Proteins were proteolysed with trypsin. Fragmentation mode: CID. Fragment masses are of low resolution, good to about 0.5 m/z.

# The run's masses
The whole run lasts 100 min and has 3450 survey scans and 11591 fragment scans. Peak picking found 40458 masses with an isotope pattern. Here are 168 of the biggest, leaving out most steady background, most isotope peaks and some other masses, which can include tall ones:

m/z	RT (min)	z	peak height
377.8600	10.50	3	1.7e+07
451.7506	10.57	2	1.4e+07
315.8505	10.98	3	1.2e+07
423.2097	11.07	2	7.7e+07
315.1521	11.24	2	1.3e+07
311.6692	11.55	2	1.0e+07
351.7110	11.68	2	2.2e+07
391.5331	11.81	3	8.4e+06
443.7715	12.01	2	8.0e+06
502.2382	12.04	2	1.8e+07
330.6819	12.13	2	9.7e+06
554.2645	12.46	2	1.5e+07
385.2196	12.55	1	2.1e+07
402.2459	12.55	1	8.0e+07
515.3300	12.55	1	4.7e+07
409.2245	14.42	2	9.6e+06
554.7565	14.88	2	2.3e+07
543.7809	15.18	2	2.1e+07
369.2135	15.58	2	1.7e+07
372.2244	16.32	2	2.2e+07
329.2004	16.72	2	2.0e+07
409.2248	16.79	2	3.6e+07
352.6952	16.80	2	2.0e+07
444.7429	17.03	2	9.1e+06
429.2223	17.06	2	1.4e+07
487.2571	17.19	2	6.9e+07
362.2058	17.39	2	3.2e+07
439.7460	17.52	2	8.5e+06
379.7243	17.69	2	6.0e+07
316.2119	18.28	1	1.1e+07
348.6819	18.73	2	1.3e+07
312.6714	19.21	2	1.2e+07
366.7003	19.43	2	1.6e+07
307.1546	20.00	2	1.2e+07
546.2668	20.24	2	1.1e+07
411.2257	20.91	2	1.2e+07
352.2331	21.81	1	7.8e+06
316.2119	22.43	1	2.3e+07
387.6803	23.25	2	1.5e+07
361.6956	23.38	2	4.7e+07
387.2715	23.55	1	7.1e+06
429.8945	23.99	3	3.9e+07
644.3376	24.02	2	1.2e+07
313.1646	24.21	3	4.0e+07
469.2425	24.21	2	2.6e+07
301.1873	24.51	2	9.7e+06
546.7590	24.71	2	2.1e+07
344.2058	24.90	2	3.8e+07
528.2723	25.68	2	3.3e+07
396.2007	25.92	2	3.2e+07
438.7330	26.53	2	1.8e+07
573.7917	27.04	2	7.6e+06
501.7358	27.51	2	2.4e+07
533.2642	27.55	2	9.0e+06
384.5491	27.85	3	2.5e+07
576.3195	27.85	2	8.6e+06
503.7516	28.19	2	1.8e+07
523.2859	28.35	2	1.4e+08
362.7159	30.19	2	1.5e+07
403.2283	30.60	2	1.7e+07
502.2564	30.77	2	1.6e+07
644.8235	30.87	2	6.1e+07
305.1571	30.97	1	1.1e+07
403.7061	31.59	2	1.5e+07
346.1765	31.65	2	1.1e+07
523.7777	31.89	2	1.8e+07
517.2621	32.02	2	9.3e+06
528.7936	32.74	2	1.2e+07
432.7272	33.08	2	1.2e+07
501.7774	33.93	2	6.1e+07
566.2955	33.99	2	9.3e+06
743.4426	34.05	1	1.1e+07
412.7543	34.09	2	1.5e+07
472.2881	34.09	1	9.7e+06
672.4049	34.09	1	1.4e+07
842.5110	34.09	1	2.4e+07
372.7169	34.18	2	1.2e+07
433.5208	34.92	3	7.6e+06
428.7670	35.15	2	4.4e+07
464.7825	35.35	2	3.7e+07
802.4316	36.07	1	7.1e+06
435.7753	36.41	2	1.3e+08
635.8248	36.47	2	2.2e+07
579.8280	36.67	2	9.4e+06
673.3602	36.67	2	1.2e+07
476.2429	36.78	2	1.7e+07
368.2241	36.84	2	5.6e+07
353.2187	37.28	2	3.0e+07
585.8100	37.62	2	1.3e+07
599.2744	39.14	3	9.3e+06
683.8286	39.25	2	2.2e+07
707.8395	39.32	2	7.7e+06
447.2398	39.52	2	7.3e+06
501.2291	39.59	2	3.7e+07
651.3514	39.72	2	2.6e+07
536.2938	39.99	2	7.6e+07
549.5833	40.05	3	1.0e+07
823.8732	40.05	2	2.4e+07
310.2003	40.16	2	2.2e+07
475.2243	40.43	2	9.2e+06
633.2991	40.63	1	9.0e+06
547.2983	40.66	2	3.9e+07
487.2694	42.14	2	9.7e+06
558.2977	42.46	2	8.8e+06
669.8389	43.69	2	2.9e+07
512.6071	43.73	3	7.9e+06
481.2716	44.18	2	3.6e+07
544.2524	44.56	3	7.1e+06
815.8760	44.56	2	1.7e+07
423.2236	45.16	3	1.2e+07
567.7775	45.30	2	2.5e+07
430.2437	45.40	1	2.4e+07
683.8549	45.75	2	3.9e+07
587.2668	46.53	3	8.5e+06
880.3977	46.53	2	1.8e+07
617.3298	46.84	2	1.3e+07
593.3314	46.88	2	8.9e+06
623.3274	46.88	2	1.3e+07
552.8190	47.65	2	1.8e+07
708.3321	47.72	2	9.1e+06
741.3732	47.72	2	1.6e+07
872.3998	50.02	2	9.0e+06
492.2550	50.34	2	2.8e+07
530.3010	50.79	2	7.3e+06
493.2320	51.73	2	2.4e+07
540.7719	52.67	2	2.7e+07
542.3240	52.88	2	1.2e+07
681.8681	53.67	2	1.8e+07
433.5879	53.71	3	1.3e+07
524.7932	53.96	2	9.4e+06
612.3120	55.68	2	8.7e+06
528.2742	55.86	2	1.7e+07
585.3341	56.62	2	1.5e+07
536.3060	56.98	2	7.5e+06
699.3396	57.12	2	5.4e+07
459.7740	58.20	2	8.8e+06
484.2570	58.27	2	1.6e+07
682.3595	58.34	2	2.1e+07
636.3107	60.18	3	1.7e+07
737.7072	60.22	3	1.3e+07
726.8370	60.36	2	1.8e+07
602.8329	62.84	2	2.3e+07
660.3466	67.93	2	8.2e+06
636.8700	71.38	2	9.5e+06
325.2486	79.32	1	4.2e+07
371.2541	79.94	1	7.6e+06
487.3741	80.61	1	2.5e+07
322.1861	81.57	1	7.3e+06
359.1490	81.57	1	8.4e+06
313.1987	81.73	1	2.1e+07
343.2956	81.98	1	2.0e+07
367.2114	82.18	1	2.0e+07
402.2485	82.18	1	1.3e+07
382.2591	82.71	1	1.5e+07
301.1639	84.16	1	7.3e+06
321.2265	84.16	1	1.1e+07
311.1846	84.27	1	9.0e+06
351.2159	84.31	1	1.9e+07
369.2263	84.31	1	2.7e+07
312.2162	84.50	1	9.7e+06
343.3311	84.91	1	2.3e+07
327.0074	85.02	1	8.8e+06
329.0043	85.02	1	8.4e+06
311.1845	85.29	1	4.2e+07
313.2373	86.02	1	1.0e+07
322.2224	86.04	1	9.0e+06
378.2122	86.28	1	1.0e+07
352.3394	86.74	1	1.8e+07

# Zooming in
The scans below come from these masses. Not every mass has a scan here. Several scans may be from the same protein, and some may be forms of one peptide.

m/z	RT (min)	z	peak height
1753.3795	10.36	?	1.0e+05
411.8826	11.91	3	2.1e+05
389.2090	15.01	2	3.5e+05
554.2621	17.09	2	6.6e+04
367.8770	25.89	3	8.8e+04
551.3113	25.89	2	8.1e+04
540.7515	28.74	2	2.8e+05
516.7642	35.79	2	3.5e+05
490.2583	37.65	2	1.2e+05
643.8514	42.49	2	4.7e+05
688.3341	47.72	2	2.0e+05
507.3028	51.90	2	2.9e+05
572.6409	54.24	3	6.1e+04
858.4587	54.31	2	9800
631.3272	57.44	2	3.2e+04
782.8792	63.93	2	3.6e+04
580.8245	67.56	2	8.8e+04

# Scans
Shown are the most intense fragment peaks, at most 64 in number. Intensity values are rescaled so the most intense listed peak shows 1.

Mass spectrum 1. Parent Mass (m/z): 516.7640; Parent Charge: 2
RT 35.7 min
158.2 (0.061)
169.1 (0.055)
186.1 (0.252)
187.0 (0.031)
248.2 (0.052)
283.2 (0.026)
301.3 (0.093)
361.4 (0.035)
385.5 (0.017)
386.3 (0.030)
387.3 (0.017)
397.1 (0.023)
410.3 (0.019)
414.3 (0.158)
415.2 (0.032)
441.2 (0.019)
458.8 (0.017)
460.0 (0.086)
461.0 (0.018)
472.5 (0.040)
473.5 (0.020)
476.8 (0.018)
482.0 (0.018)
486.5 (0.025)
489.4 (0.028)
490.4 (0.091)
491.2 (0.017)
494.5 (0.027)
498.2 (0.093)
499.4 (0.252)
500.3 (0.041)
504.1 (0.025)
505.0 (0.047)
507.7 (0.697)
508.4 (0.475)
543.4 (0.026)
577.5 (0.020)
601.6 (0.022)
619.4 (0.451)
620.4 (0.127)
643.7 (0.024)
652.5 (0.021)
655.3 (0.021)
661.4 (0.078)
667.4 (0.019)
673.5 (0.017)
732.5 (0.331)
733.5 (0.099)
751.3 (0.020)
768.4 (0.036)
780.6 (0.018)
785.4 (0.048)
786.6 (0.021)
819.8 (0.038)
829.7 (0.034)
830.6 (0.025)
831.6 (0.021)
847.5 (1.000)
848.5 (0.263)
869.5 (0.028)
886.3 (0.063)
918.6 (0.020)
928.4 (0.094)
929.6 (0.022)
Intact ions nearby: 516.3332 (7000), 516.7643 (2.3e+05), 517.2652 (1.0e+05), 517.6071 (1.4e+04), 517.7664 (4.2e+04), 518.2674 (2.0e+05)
Peptide call: NADIEEITK
Match probability: 0.99
Matched peaks: 248.2 [y2 +TK]; 361.4 [y3 +I]; 490.4 [y4 +E]; 619.4 [y5 +E]; 732.5 [y6 +I]; 847.5 [y7 +D]; 460.0 [y8(2+) +A]; 186.1 [b2 +NA]; 301.3 [b3 +D]; 414.3 [b4 +I]; 543.4 [b5 +E]; 785.4 [b7 +EI]; 886.3 [b8 +T]; 169.1 [b2-NH3]; 283.2 [b3-H2O]; 397.1 [b4-NH3]; 655.3 [b6-NH3]; 768.4 [b7-NH3]; 869.5 [b8-NH3]; 158.2 [a2]; 386.3 [a4]; 507.7 [precursor-H2O(2+)]; 415.2 [b4 M+1]; 491.2 [y4 M+1]; 620.4 [y5 M+1]; 733.5 [y6 M+1]; 848.5 [y7 M+1]

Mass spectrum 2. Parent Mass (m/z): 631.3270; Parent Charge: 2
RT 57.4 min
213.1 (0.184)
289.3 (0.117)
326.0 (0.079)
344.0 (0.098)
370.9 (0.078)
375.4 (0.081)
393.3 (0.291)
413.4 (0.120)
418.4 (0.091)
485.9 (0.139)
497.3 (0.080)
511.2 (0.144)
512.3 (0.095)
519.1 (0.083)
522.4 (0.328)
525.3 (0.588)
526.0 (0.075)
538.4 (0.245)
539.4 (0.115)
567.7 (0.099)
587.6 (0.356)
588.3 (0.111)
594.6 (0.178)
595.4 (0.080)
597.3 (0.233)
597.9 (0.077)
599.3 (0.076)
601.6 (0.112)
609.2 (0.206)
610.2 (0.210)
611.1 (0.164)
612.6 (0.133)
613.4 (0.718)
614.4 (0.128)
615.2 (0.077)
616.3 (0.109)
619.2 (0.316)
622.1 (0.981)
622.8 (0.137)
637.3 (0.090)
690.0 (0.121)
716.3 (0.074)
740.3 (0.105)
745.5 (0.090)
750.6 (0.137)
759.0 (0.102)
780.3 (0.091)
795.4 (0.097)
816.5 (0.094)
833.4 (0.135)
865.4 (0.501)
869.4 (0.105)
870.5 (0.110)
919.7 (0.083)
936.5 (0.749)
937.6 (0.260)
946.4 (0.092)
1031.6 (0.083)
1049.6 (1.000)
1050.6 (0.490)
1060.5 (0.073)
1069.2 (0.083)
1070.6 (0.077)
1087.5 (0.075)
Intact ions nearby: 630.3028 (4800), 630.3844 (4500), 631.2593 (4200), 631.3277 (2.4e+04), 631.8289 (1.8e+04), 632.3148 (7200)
Peptide call: VIIADLDESMR
Match probability: 0.99
Matched peaks: 393.3 [y3 +SMR]; 522.4 [y4 +E]; 637.3 [y5 +D]; 750.6 [y6 +L]; 865.4 [y7 +D]; 936.5 [y8 +A]; 1049.6 [y9 +I]; 525.3 [y9(2+)]; 213.1 [b2 +VI]; 869.4 [b8]; 1087.5 [b10 +SM]; 289.3 [y2-NH3]; 1031.6 [y9-H2O]; 1070.6 [b10-NH3]; 622.1 [precursor-H2O(2+)]; 937.6 [y8 M+1]; 1050.6 [y9 M+1]

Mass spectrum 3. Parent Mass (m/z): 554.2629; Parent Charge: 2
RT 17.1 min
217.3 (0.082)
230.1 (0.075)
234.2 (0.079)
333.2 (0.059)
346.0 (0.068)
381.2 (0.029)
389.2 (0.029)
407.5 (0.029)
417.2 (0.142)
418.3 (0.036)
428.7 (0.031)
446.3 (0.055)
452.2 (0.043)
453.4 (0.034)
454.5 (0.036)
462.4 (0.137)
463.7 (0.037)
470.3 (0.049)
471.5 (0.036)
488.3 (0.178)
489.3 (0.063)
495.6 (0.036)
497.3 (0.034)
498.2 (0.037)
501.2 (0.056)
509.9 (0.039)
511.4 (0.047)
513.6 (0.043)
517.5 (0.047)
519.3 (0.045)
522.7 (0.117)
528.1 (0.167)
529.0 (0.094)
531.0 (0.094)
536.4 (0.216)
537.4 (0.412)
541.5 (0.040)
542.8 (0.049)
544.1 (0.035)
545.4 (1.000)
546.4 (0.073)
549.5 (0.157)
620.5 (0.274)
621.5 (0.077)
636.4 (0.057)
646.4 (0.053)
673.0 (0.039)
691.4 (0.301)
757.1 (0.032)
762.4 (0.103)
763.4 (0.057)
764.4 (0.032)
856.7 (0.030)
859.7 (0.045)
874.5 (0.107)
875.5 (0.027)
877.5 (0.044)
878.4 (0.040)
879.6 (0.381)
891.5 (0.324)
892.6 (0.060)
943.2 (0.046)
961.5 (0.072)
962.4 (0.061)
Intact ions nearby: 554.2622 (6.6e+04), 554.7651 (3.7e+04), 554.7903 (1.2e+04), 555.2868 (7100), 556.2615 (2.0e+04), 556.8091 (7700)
Peptide call: SEEAAASEVSK
Match probability: 0.99
Matched peaks: 234.2 [y2 +SK]; 333.2 [y3 +V]; 462.4 [y4 +E]; 549.5 [y5 +S]; 620.5 [y6 +A]; 691.4 [y7 +A]; 762.4 [y8 +A]; 891.5 [y9 +E]; 417.2 [b4]; 488.3 [b5 +A]; 646.4 [b7 +AS]; 961.5 [b10 +EVS]; 470.3 [b5-H2O]; 389.2 [a4]; 217.3 [b2 or y2-NH3]; 874.5 [b9 or y9-NH3]; 545.4 [precursor-H2O(2+)]; 418.3 [b4 M+1]; 489.3 [b5 M+1]; 621.5 [y6 M+1]; 763.4 [y8 M+1]; 892.6 [y9 M+1]

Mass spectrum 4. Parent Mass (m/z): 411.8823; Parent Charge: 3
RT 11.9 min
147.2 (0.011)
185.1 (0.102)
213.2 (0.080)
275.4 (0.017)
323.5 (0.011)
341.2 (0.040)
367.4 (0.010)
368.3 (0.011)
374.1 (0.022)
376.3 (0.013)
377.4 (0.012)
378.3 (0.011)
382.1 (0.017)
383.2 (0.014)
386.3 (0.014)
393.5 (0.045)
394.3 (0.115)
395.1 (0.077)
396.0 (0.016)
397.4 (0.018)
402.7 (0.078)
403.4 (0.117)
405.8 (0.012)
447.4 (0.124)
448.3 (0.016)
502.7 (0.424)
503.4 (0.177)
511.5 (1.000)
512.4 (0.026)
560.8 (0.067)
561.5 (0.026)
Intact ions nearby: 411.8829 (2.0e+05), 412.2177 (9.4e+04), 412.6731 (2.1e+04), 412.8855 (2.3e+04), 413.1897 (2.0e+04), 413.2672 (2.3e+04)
Peptide call: LVQASSDEEKK
Match probability: 0.99
Matched peaks: 447.4 [y8(2+)]; 511.5 [y9(2+) +Q]; 560.8 [y10(2+) +V]; 213.2 [b2 +LV]; 341.2 [b3 +Q]; 402.7 [y7-H2O(2+)]; 394.3 [b4-H2O]; 185.1 [a2]; 502.7 [y9-H2O(2+) or y9-NH3(2+)]

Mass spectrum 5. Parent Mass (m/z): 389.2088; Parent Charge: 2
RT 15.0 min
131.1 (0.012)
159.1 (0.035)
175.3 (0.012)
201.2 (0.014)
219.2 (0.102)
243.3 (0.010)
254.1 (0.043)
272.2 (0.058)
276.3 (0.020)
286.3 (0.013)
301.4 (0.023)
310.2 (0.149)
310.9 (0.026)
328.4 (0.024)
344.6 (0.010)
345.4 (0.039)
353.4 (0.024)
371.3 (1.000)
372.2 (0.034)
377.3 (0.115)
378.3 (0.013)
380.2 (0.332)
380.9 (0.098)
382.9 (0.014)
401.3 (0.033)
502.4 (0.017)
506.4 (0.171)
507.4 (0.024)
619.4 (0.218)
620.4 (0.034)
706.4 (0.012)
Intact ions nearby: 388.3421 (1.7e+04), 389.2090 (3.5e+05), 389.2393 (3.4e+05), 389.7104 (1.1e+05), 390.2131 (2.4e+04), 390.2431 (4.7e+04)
Peptide call: ASLETTR
Match probability: 0.99
Matched peaks: 377.3 [y3 +TTR]; 506.4 [y4 +E]; 619.4 [y5 +L]; 310.2 [y5(2+)]; 159.1 [b2 +AS]; 272.2 [b3 +L]; 401.3 [b4 +E]; 301.4 [y5-H2O(2+)]; 131.1 [a2]; 380.2 [precursor-H2O(2+)]; 378.3 [y3 M+1]; 507.4 [y4 M+1]; 620.4 [y5 M+1]

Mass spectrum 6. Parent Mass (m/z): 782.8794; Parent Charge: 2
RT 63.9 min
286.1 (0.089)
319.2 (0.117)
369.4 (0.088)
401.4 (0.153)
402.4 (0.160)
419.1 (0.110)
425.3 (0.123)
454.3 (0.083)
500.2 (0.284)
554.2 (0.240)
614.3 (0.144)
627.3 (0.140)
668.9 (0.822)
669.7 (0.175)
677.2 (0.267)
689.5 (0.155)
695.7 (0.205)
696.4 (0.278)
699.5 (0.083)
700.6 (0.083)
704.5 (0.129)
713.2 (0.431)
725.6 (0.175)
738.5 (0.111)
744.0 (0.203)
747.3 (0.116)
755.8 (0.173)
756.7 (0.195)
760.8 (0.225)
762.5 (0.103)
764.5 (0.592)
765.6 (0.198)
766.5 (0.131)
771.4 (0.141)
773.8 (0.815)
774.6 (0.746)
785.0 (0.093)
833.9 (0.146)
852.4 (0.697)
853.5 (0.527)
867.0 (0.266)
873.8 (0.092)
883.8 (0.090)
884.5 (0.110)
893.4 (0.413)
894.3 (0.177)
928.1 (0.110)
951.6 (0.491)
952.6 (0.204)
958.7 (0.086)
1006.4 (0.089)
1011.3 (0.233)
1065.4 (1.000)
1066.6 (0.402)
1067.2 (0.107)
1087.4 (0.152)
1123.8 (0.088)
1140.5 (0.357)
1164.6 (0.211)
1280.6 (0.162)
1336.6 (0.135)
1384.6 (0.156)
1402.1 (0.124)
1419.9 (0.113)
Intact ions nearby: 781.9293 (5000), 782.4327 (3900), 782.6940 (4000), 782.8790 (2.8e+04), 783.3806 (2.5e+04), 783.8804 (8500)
Peptide call: DLGDVNVNAIEDYK
Match probability: 0.99
Matched peaks: 425.3 [y3 +DYK]; 554.2 [y4 +E]; 738.5 [y6 +AI]; 852.4 [y7 +N]; 951.6 [y8 +V]; 1065.4 [y9 +N]; 1164.6 [y10 +V]; 1336.6 [y12 +GD]; 668.9 [y12(2+)]; 725.6 [y13(2+) +L]; 286.1 [b3 +DLG]; 500.2 [b5 +DV]; 614.3 [b6 +N]; 713.2 [b7 +V]; 1011.3 [b10 +NAI]; 1140.5 [b11 +E]; 696.4 [b7-NH3]; 773.8 [precursor-H2O(2+)]; 952.6 [y8 M+1]; 1066.6 [y9 M+1]

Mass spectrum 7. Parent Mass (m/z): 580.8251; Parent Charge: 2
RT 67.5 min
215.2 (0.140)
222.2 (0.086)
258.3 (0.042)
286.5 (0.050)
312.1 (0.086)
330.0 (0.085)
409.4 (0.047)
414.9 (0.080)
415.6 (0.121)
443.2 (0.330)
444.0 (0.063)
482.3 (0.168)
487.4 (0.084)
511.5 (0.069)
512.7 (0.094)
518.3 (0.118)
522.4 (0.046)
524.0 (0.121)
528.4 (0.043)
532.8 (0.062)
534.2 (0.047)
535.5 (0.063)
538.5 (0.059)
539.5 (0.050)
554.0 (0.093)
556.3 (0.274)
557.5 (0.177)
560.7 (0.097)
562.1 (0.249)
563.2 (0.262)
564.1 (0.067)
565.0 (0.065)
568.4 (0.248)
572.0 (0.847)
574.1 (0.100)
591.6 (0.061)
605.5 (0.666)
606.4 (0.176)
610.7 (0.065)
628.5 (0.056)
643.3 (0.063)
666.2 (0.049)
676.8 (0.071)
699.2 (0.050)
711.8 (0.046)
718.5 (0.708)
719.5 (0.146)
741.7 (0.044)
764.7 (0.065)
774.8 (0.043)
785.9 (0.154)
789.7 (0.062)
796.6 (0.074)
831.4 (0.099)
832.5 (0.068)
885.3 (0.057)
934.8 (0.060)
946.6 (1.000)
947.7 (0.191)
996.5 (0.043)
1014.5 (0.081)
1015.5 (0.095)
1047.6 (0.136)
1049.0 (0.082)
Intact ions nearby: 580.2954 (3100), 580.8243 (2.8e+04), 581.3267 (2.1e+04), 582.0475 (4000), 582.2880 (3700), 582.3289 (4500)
Peptide call: ITDILSELEK
Match probability: 0.99
Matched peaks: 518.3 [y4]; 605.5 [y5 +S]; 718.5 [y6 +L]; 831.4 [y7 +I]; 946.6 [y8 +D]; 1047.6 [y9 +T]; 215.2 [b2 +IT]; 330.0 [b3 +D]; 443.2 [b4 +I]; 556.3 [b5 +L]; 643.3 [b6 +S]; 885.3 [b8 +EL]; 1014.5 [b9 +E]; 258.3 [y2-H2O]; 312.1 [b3-H2O]; 996.5 [b9-H2O]; 528.4 [a5]; 572.0 [precursor-H2O(2+)]; 444.0 [b4 M+1]; 606.4 [y5 M+1]; 719.5 [y6 M+1]; 832.5 [y7 M+1]; 947.7 [y8 M+1]

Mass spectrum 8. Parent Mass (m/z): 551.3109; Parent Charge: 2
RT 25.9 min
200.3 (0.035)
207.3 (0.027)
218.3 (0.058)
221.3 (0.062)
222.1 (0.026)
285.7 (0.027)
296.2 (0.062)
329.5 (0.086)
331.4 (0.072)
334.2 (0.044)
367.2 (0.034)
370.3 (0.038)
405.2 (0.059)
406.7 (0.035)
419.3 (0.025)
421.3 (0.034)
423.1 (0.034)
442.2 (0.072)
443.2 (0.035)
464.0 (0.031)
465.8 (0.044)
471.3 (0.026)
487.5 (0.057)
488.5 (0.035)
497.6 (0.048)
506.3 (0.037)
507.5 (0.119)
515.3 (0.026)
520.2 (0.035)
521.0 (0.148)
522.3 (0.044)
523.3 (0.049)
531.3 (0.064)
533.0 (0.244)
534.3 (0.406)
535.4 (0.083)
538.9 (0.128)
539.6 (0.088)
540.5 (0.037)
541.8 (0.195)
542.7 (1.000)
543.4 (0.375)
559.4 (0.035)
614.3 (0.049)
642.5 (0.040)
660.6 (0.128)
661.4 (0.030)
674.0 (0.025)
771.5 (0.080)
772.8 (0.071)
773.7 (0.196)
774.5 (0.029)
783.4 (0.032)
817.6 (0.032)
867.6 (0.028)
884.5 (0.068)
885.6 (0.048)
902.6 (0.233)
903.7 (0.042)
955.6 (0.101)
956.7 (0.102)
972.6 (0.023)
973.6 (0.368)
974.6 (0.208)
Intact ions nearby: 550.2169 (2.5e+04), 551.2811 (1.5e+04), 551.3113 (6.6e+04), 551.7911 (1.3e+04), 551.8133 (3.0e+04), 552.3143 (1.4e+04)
Peptide call: KAEIEAEIAK
Match probability: 0.99
Matched peaks: 218.3 [y2 +AK]; 331.4 [y3 +I]; 531.3 [y5 +AE]; 660.6 [y6 +E]; 773.7 [y7 +I]; 902.6 [y8 +E]; 973.6 [y9 +A]; 329.5 [b3 +KAE]; 771.5 [b7]; 955.6 [b9 +IA]; 956.7 [y9-NH3]; 867.6 [b8-NH3]; 542.7 [precursor-H2O(2+)]; 661.4 [y6 M+1]; 774.5 [y7 M+1]; 903.7 [y8 M+1]; 974.6 [y9 M+1]

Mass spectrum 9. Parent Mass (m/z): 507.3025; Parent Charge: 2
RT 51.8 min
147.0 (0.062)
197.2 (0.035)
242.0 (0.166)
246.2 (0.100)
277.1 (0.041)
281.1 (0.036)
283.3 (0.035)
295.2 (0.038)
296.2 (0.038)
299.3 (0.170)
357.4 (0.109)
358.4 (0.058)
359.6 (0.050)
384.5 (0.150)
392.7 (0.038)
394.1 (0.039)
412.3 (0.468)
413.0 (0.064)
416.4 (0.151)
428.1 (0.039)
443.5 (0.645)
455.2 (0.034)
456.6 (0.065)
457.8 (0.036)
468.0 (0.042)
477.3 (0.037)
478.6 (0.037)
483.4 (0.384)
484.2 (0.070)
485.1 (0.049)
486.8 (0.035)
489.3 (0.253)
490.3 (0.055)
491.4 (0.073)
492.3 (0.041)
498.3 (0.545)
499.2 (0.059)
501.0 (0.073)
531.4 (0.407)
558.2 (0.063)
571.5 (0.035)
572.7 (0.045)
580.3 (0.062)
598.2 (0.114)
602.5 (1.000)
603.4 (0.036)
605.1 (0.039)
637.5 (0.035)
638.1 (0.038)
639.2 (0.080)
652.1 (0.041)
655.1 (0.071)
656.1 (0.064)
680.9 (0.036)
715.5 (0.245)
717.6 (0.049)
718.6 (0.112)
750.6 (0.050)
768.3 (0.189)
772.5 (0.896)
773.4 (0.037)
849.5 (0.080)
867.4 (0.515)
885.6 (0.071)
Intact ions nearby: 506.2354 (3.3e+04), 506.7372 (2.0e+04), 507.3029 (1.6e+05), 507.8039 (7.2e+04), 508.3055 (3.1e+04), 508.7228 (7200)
Peptide call: GAIGLADGLVK
Match probability: 0.99
Matched peaks: 147.0 [y1 +K]; 246.2 [y2 +V]; 416.4 [y4 +GL]; 531.4 [y5 +D]; 602.5 [y6 +A]; 715.5 [y7 +L]; 772.5 [y8 +G]; 885.6 [y9 +I]; 443.5 [y9(2+)]; 242.0 [b3 +GAI]; 299.3 [b4 +G]; 412.3 [b5 +L]; 483.4 [b6 +A]; 598.2 [b7 +D]; 768.3 [b9 +GL]; 867.4 [b10 +V]; 281.1 [b4-H2O]; 580.3 [b7-H2O]; 637.5 [b8-H2O]; 750.6 [b9-H2O]; 849.5 [b10-H2O]; 498.3 [precursor-H2O(2+)]; 484.2 [b6 M+1]; 603.4 [y6 M+1]; 773.4 [y8 M+1]

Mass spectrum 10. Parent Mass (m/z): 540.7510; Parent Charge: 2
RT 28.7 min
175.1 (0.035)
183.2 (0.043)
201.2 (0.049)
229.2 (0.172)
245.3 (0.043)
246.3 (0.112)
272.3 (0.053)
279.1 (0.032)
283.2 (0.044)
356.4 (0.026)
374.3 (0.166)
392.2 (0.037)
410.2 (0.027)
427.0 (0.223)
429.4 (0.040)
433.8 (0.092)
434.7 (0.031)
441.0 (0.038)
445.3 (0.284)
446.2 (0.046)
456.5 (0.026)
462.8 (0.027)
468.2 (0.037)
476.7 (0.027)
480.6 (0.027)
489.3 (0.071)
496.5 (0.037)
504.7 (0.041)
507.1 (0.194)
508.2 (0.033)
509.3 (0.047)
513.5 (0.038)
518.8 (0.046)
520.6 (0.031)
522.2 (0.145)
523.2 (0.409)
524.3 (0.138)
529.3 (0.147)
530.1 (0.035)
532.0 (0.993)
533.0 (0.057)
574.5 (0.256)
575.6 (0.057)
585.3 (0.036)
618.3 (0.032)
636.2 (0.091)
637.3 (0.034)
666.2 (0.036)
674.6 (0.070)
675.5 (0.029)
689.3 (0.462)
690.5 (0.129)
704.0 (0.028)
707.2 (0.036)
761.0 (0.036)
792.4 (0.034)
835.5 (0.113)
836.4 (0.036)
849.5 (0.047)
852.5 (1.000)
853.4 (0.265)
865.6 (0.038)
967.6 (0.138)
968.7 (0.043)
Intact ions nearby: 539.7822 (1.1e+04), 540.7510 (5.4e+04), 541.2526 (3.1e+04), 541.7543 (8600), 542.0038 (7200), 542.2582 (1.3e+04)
Peptide call: IDYDEAQAR
Match probability: 0.99
Matched peaks: 246.3 [y2 +AR]; 374.3 [y3 +Q]; 445.3 [y4 +A]; 574.5 [y5 +E]; 689.3 [y6 +D]; 852.5 [y7 +Y]; 427.0 [y7(2+)]; 967.6 [y8 +D]; 229.2 [b2 +ID]; 392.2 [b3 +Y]; 636.2 [b5 +DE]; 835.5 [b7 +AQ]; 356.4 [y3-H2O]; 489.3 [b4-H2O]; 618.3 [b5-H2O]; 201.2 [a2]; 532.0 [precursor-H2O(2+)]; 446.2 [y4 M+1]; 575.6 [y5 M+1]; 637.3 [b5 M+1]; 690.5 [y6 M+1]; 836.4 [b7 M+1]; 853.4 [y7 M+1]; 968.7 [y8 M+1]

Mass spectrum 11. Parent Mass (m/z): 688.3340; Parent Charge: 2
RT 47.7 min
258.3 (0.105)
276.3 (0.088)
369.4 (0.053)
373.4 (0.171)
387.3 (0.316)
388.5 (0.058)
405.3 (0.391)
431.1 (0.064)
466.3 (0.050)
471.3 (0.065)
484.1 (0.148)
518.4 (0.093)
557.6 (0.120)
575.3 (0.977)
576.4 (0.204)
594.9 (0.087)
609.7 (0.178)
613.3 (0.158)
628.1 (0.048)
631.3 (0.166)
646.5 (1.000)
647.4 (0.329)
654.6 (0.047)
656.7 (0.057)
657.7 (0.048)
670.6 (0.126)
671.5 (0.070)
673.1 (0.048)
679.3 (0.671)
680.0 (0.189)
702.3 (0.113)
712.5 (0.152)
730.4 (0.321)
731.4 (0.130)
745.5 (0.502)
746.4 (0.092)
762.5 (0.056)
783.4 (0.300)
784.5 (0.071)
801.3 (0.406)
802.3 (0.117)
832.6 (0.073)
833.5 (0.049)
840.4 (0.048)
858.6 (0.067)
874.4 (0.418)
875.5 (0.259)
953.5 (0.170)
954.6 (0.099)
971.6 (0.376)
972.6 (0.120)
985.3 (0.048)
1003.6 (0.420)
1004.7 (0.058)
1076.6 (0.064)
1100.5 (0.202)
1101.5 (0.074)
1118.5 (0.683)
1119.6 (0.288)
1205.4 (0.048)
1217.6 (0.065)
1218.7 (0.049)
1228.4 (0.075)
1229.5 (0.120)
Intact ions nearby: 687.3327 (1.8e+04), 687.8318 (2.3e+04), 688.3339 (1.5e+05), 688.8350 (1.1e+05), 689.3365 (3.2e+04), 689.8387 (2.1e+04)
Peptide call: TGVDEEVAGLEEK
Match probability: 0.99
Matched peaks: 276.3 [y2 +EK]; 405.3 [y3 +E]; 518.4 [y4 +L]; 575.3 [y5 +G]; 646.5 [y6 +A]; 745.5 [y7 +V]; 874.4 [y8 +E]; 1003.6 [y9 +E]; 1118.5 [y10 +D]; 1217.6 [y11 +V]; 609.7 [y11(2+)]; 258.3 [b3 +TGV]; 631.3 [b6 +DEE]; 730.4 [b7 +V]; 801.3 [b8 +A]; 858.6 [b9 +G]; 971.6 [b10 +L]; 1100.5 [b11 +E]; 1229.5 [b12 +E]; 484.1 [b5-H2O]; 613.3 [b6-H2O]; 783.4 [b8-H2O]; 840.4 [b9-H2O]; 953.5 [b10-H2O]; 702.3 [a7]; 373.4 [b4 or y7(2+)]; 679.3 [precursor-H2O(2+)]; 576.4 [y5 M+1]; 647.4 [y6 M+1]; 731.4 [b7 M+1]; 746.4 [y7 M+1]; 784.5 [b8-H2O M+1]; 802.3 [b8 M+1]; 875.5 [y8 M+1]; 954.6 [b10-H2O M+1]; 972.6 [b10 M+1]; 1004.7 [y9 M+1]; 1119.6 [y10 M+1]; 1218.7 [y11 M+1]

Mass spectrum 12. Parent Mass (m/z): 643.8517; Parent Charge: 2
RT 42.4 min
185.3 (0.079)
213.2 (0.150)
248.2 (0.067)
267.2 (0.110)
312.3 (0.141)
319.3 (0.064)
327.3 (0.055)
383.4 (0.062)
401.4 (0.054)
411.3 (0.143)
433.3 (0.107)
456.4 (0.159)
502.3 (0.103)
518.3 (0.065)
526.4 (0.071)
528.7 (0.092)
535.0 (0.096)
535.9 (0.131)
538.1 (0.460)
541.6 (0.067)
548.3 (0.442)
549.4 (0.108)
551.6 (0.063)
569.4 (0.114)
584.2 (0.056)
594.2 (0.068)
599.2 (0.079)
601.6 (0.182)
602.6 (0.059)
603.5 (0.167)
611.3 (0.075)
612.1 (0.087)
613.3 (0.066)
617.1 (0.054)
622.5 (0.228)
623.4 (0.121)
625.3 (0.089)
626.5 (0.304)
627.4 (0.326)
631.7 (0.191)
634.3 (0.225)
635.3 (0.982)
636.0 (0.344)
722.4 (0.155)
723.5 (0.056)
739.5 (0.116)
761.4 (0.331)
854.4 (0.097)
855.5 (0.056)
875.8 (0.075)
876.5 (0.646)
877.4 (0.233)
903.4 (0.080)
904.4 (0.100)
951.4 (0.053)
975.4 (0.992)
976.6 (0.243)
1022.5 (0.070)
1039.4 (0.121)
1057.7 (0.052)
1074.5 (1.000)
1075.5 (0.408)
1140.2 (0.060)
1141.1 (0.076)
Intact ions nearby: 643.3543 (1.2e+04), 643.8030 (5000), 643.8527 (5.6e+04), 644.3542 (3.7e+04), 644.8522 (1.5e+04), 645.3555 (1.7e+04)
Peptide call: VLVVDNVDNATK
Match probability: 0.99
Matched peaks: 248.2 [y2 +TK]; 319.3 [y3 +A]; 433.3 [y4 +N]; 548.3 [y5 +D]; 761.4 [y7 +NV]; 876.5 [y8 +D]; 975.4 [y9 +V]; 1074.5 [y10 +V]; 538.1 [y10(2+)]; 213.2 [b2 +VL]; 312.3 [b3 +V]; 411.3 [b4 +V]; 526.4 [b5 +D]; 739.5 [b7 +NV]; 854.4 [b8 +D]; 1057.7 [y10-NH3]; 622.5 [b6-H2O]; 722.4 [b7-NH3]; 951.4 [b9-NH3]; 1022.5 [b10-NH3]; 185.3 [a2]; 383.4 [a4]; 635.3 [precursor-H2O(2+)]; 549.4 [y5 M+1]; 723.5 [b7-NH3 M+1]; 855.5 [b8 M+1]; 877.4 [y8 M+1]; 976.6 [y9 M+1]; 1075.5 [y10 M+1]

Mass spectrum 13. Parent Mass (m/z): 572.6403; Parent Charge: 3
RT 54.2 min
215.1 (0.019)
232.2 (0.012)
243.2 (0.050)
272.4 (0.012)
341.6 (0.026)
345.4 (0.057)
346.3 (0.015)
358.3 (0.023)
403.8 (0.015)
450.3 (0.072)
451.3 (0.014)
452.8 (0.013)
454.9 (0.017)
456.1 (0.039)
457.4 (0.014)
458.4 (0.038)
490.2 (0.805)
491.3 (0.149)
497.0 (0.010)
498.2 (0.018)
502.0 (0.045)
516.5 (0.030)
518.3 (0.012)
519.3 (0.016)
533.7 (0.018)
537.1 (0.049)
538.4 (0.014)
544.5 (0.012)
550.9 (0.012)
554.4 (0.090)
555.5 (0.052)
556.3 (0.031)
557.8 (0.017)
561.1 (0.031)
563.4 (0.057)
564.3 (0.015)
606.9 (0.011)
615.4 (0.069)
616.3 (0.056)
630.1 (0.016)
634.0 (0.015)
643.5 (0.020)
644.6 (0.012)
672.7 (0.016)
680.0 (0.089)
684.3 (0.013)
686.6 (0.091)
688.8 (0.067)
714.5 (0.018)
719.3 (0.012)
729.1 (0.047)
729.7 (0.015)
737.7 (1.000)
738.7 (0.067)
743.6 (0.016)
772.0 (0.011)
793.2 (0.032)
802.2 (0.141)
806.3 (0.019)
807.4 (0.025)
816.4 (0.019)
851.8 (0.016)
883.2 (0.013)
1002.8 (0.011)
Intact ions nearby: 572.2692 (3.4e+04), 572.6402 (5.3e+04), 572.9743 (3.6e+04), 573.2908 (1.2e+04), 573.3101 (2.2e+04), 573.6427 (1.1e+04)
Peptide call: IEDEYRPVAANLLGR
Match probability: 0.99
Matched peaks: 345.4 [y3 +LGR]; 458.4 [y4 +L]; 456.1 [y9(2+)]; 615.4 [y11(2+) +YR]; 680.0 [y12(2+) +E]; 737.7 [y13(2+) +D]; 802.2 [y14(2+) +E]; 243.2 [b2 +IE]; 358.3 [b3 +D]; 502.0 [b8(2+)]; 686.6 [b12(2+)]; 554.4 [y5-H2O]

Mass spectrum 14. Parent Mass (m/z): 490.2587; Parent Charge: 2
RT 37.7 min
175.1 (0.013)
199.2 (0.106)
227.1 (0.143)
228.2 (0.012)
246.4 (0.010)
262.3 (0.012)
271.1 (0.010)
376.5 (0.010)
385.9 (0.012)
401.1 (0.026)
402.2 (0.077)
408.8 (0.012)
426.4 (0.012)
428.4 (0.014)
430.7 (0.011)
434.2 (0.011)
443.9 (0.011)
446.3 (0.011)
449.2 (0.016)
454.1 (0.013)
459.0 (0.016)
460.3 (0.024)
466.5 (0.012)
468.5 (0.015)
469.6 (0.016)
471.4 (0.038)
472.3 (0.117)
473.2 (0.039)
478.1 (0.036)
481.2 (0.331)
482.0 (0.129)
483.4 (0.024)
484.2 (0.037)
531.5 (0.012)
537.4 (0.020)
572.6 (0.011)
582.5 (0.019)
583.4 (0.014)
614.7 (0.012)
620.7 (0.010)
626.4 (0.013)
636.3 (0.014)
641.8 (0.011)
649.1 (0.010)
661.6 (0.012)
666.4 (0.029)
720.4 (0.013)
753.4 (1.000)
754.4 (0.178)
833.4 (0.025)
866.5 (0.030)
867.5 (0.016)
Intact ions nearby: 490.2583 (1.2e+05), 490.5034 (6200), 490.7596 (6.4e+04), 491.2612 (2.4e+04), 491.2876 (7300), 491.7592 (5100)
Peptide call: LISEQFDK
Match probability: 0.99
Matched peaks: 666.4 [y5]; 753.4 [y6 +S]; 866.5 [y7 +I]; 227.1 [b2 +LI]; 833.4 [b7]; 199.2 [a2]; 481.2 [precursor-H2O(2+)]; 754.4 [y6 M+1]; 867.5 [y7 M+1]

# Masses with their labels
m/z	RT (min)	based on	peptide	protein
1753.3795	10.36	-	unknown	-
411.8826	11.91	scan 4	LVQASSDEEKK	smc
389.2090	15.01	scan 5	ASLETTR	smc
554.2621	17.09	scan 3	SEEAAASEVSK	smc
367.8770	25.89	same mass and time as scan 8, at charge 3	KAEIEAEIAK	smc
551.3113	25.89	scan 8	KAEIEAEIAK	smc
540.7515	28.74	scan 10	IDYDEAQAR	smc
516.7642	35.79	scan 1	NADIEEITK	smc
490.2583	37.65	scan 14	LISEQFDK	smc
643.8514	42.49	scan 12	VLVVDNVDNATK	smc
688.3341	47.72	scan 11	TGVDEEVAGLEEK	smc
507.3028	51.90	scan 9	GAIGLADGLVK	smc
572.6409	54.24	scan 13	IEDEYRPVAANLLGR	smc
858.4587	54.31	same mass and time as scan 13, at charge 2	IEDEYRPVAANLLGR	smc
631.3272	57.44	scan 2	VIIADLDESMR	smc
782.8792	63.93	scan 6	DLGDVNVNAIEDYK	smc
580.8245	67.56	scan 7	ITDILSELEK	smc

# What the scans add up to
- Scans 1, 2, 3, 4, 5, 6, 7, 8, 9, 10, 11, 12, 13 and 14: 14 peptides of Chromosome partition protein Smc (smc, A0A1M5TAB2, Butyrivibrio fibrisolvens). These scans cover residues 191-200, 267-275, 325-334, 347-359, 423-433, 599-636, 712-718, 804-814, 865-873, 983-996, 1021-1031 and 1040-1047 of its 1185 residues.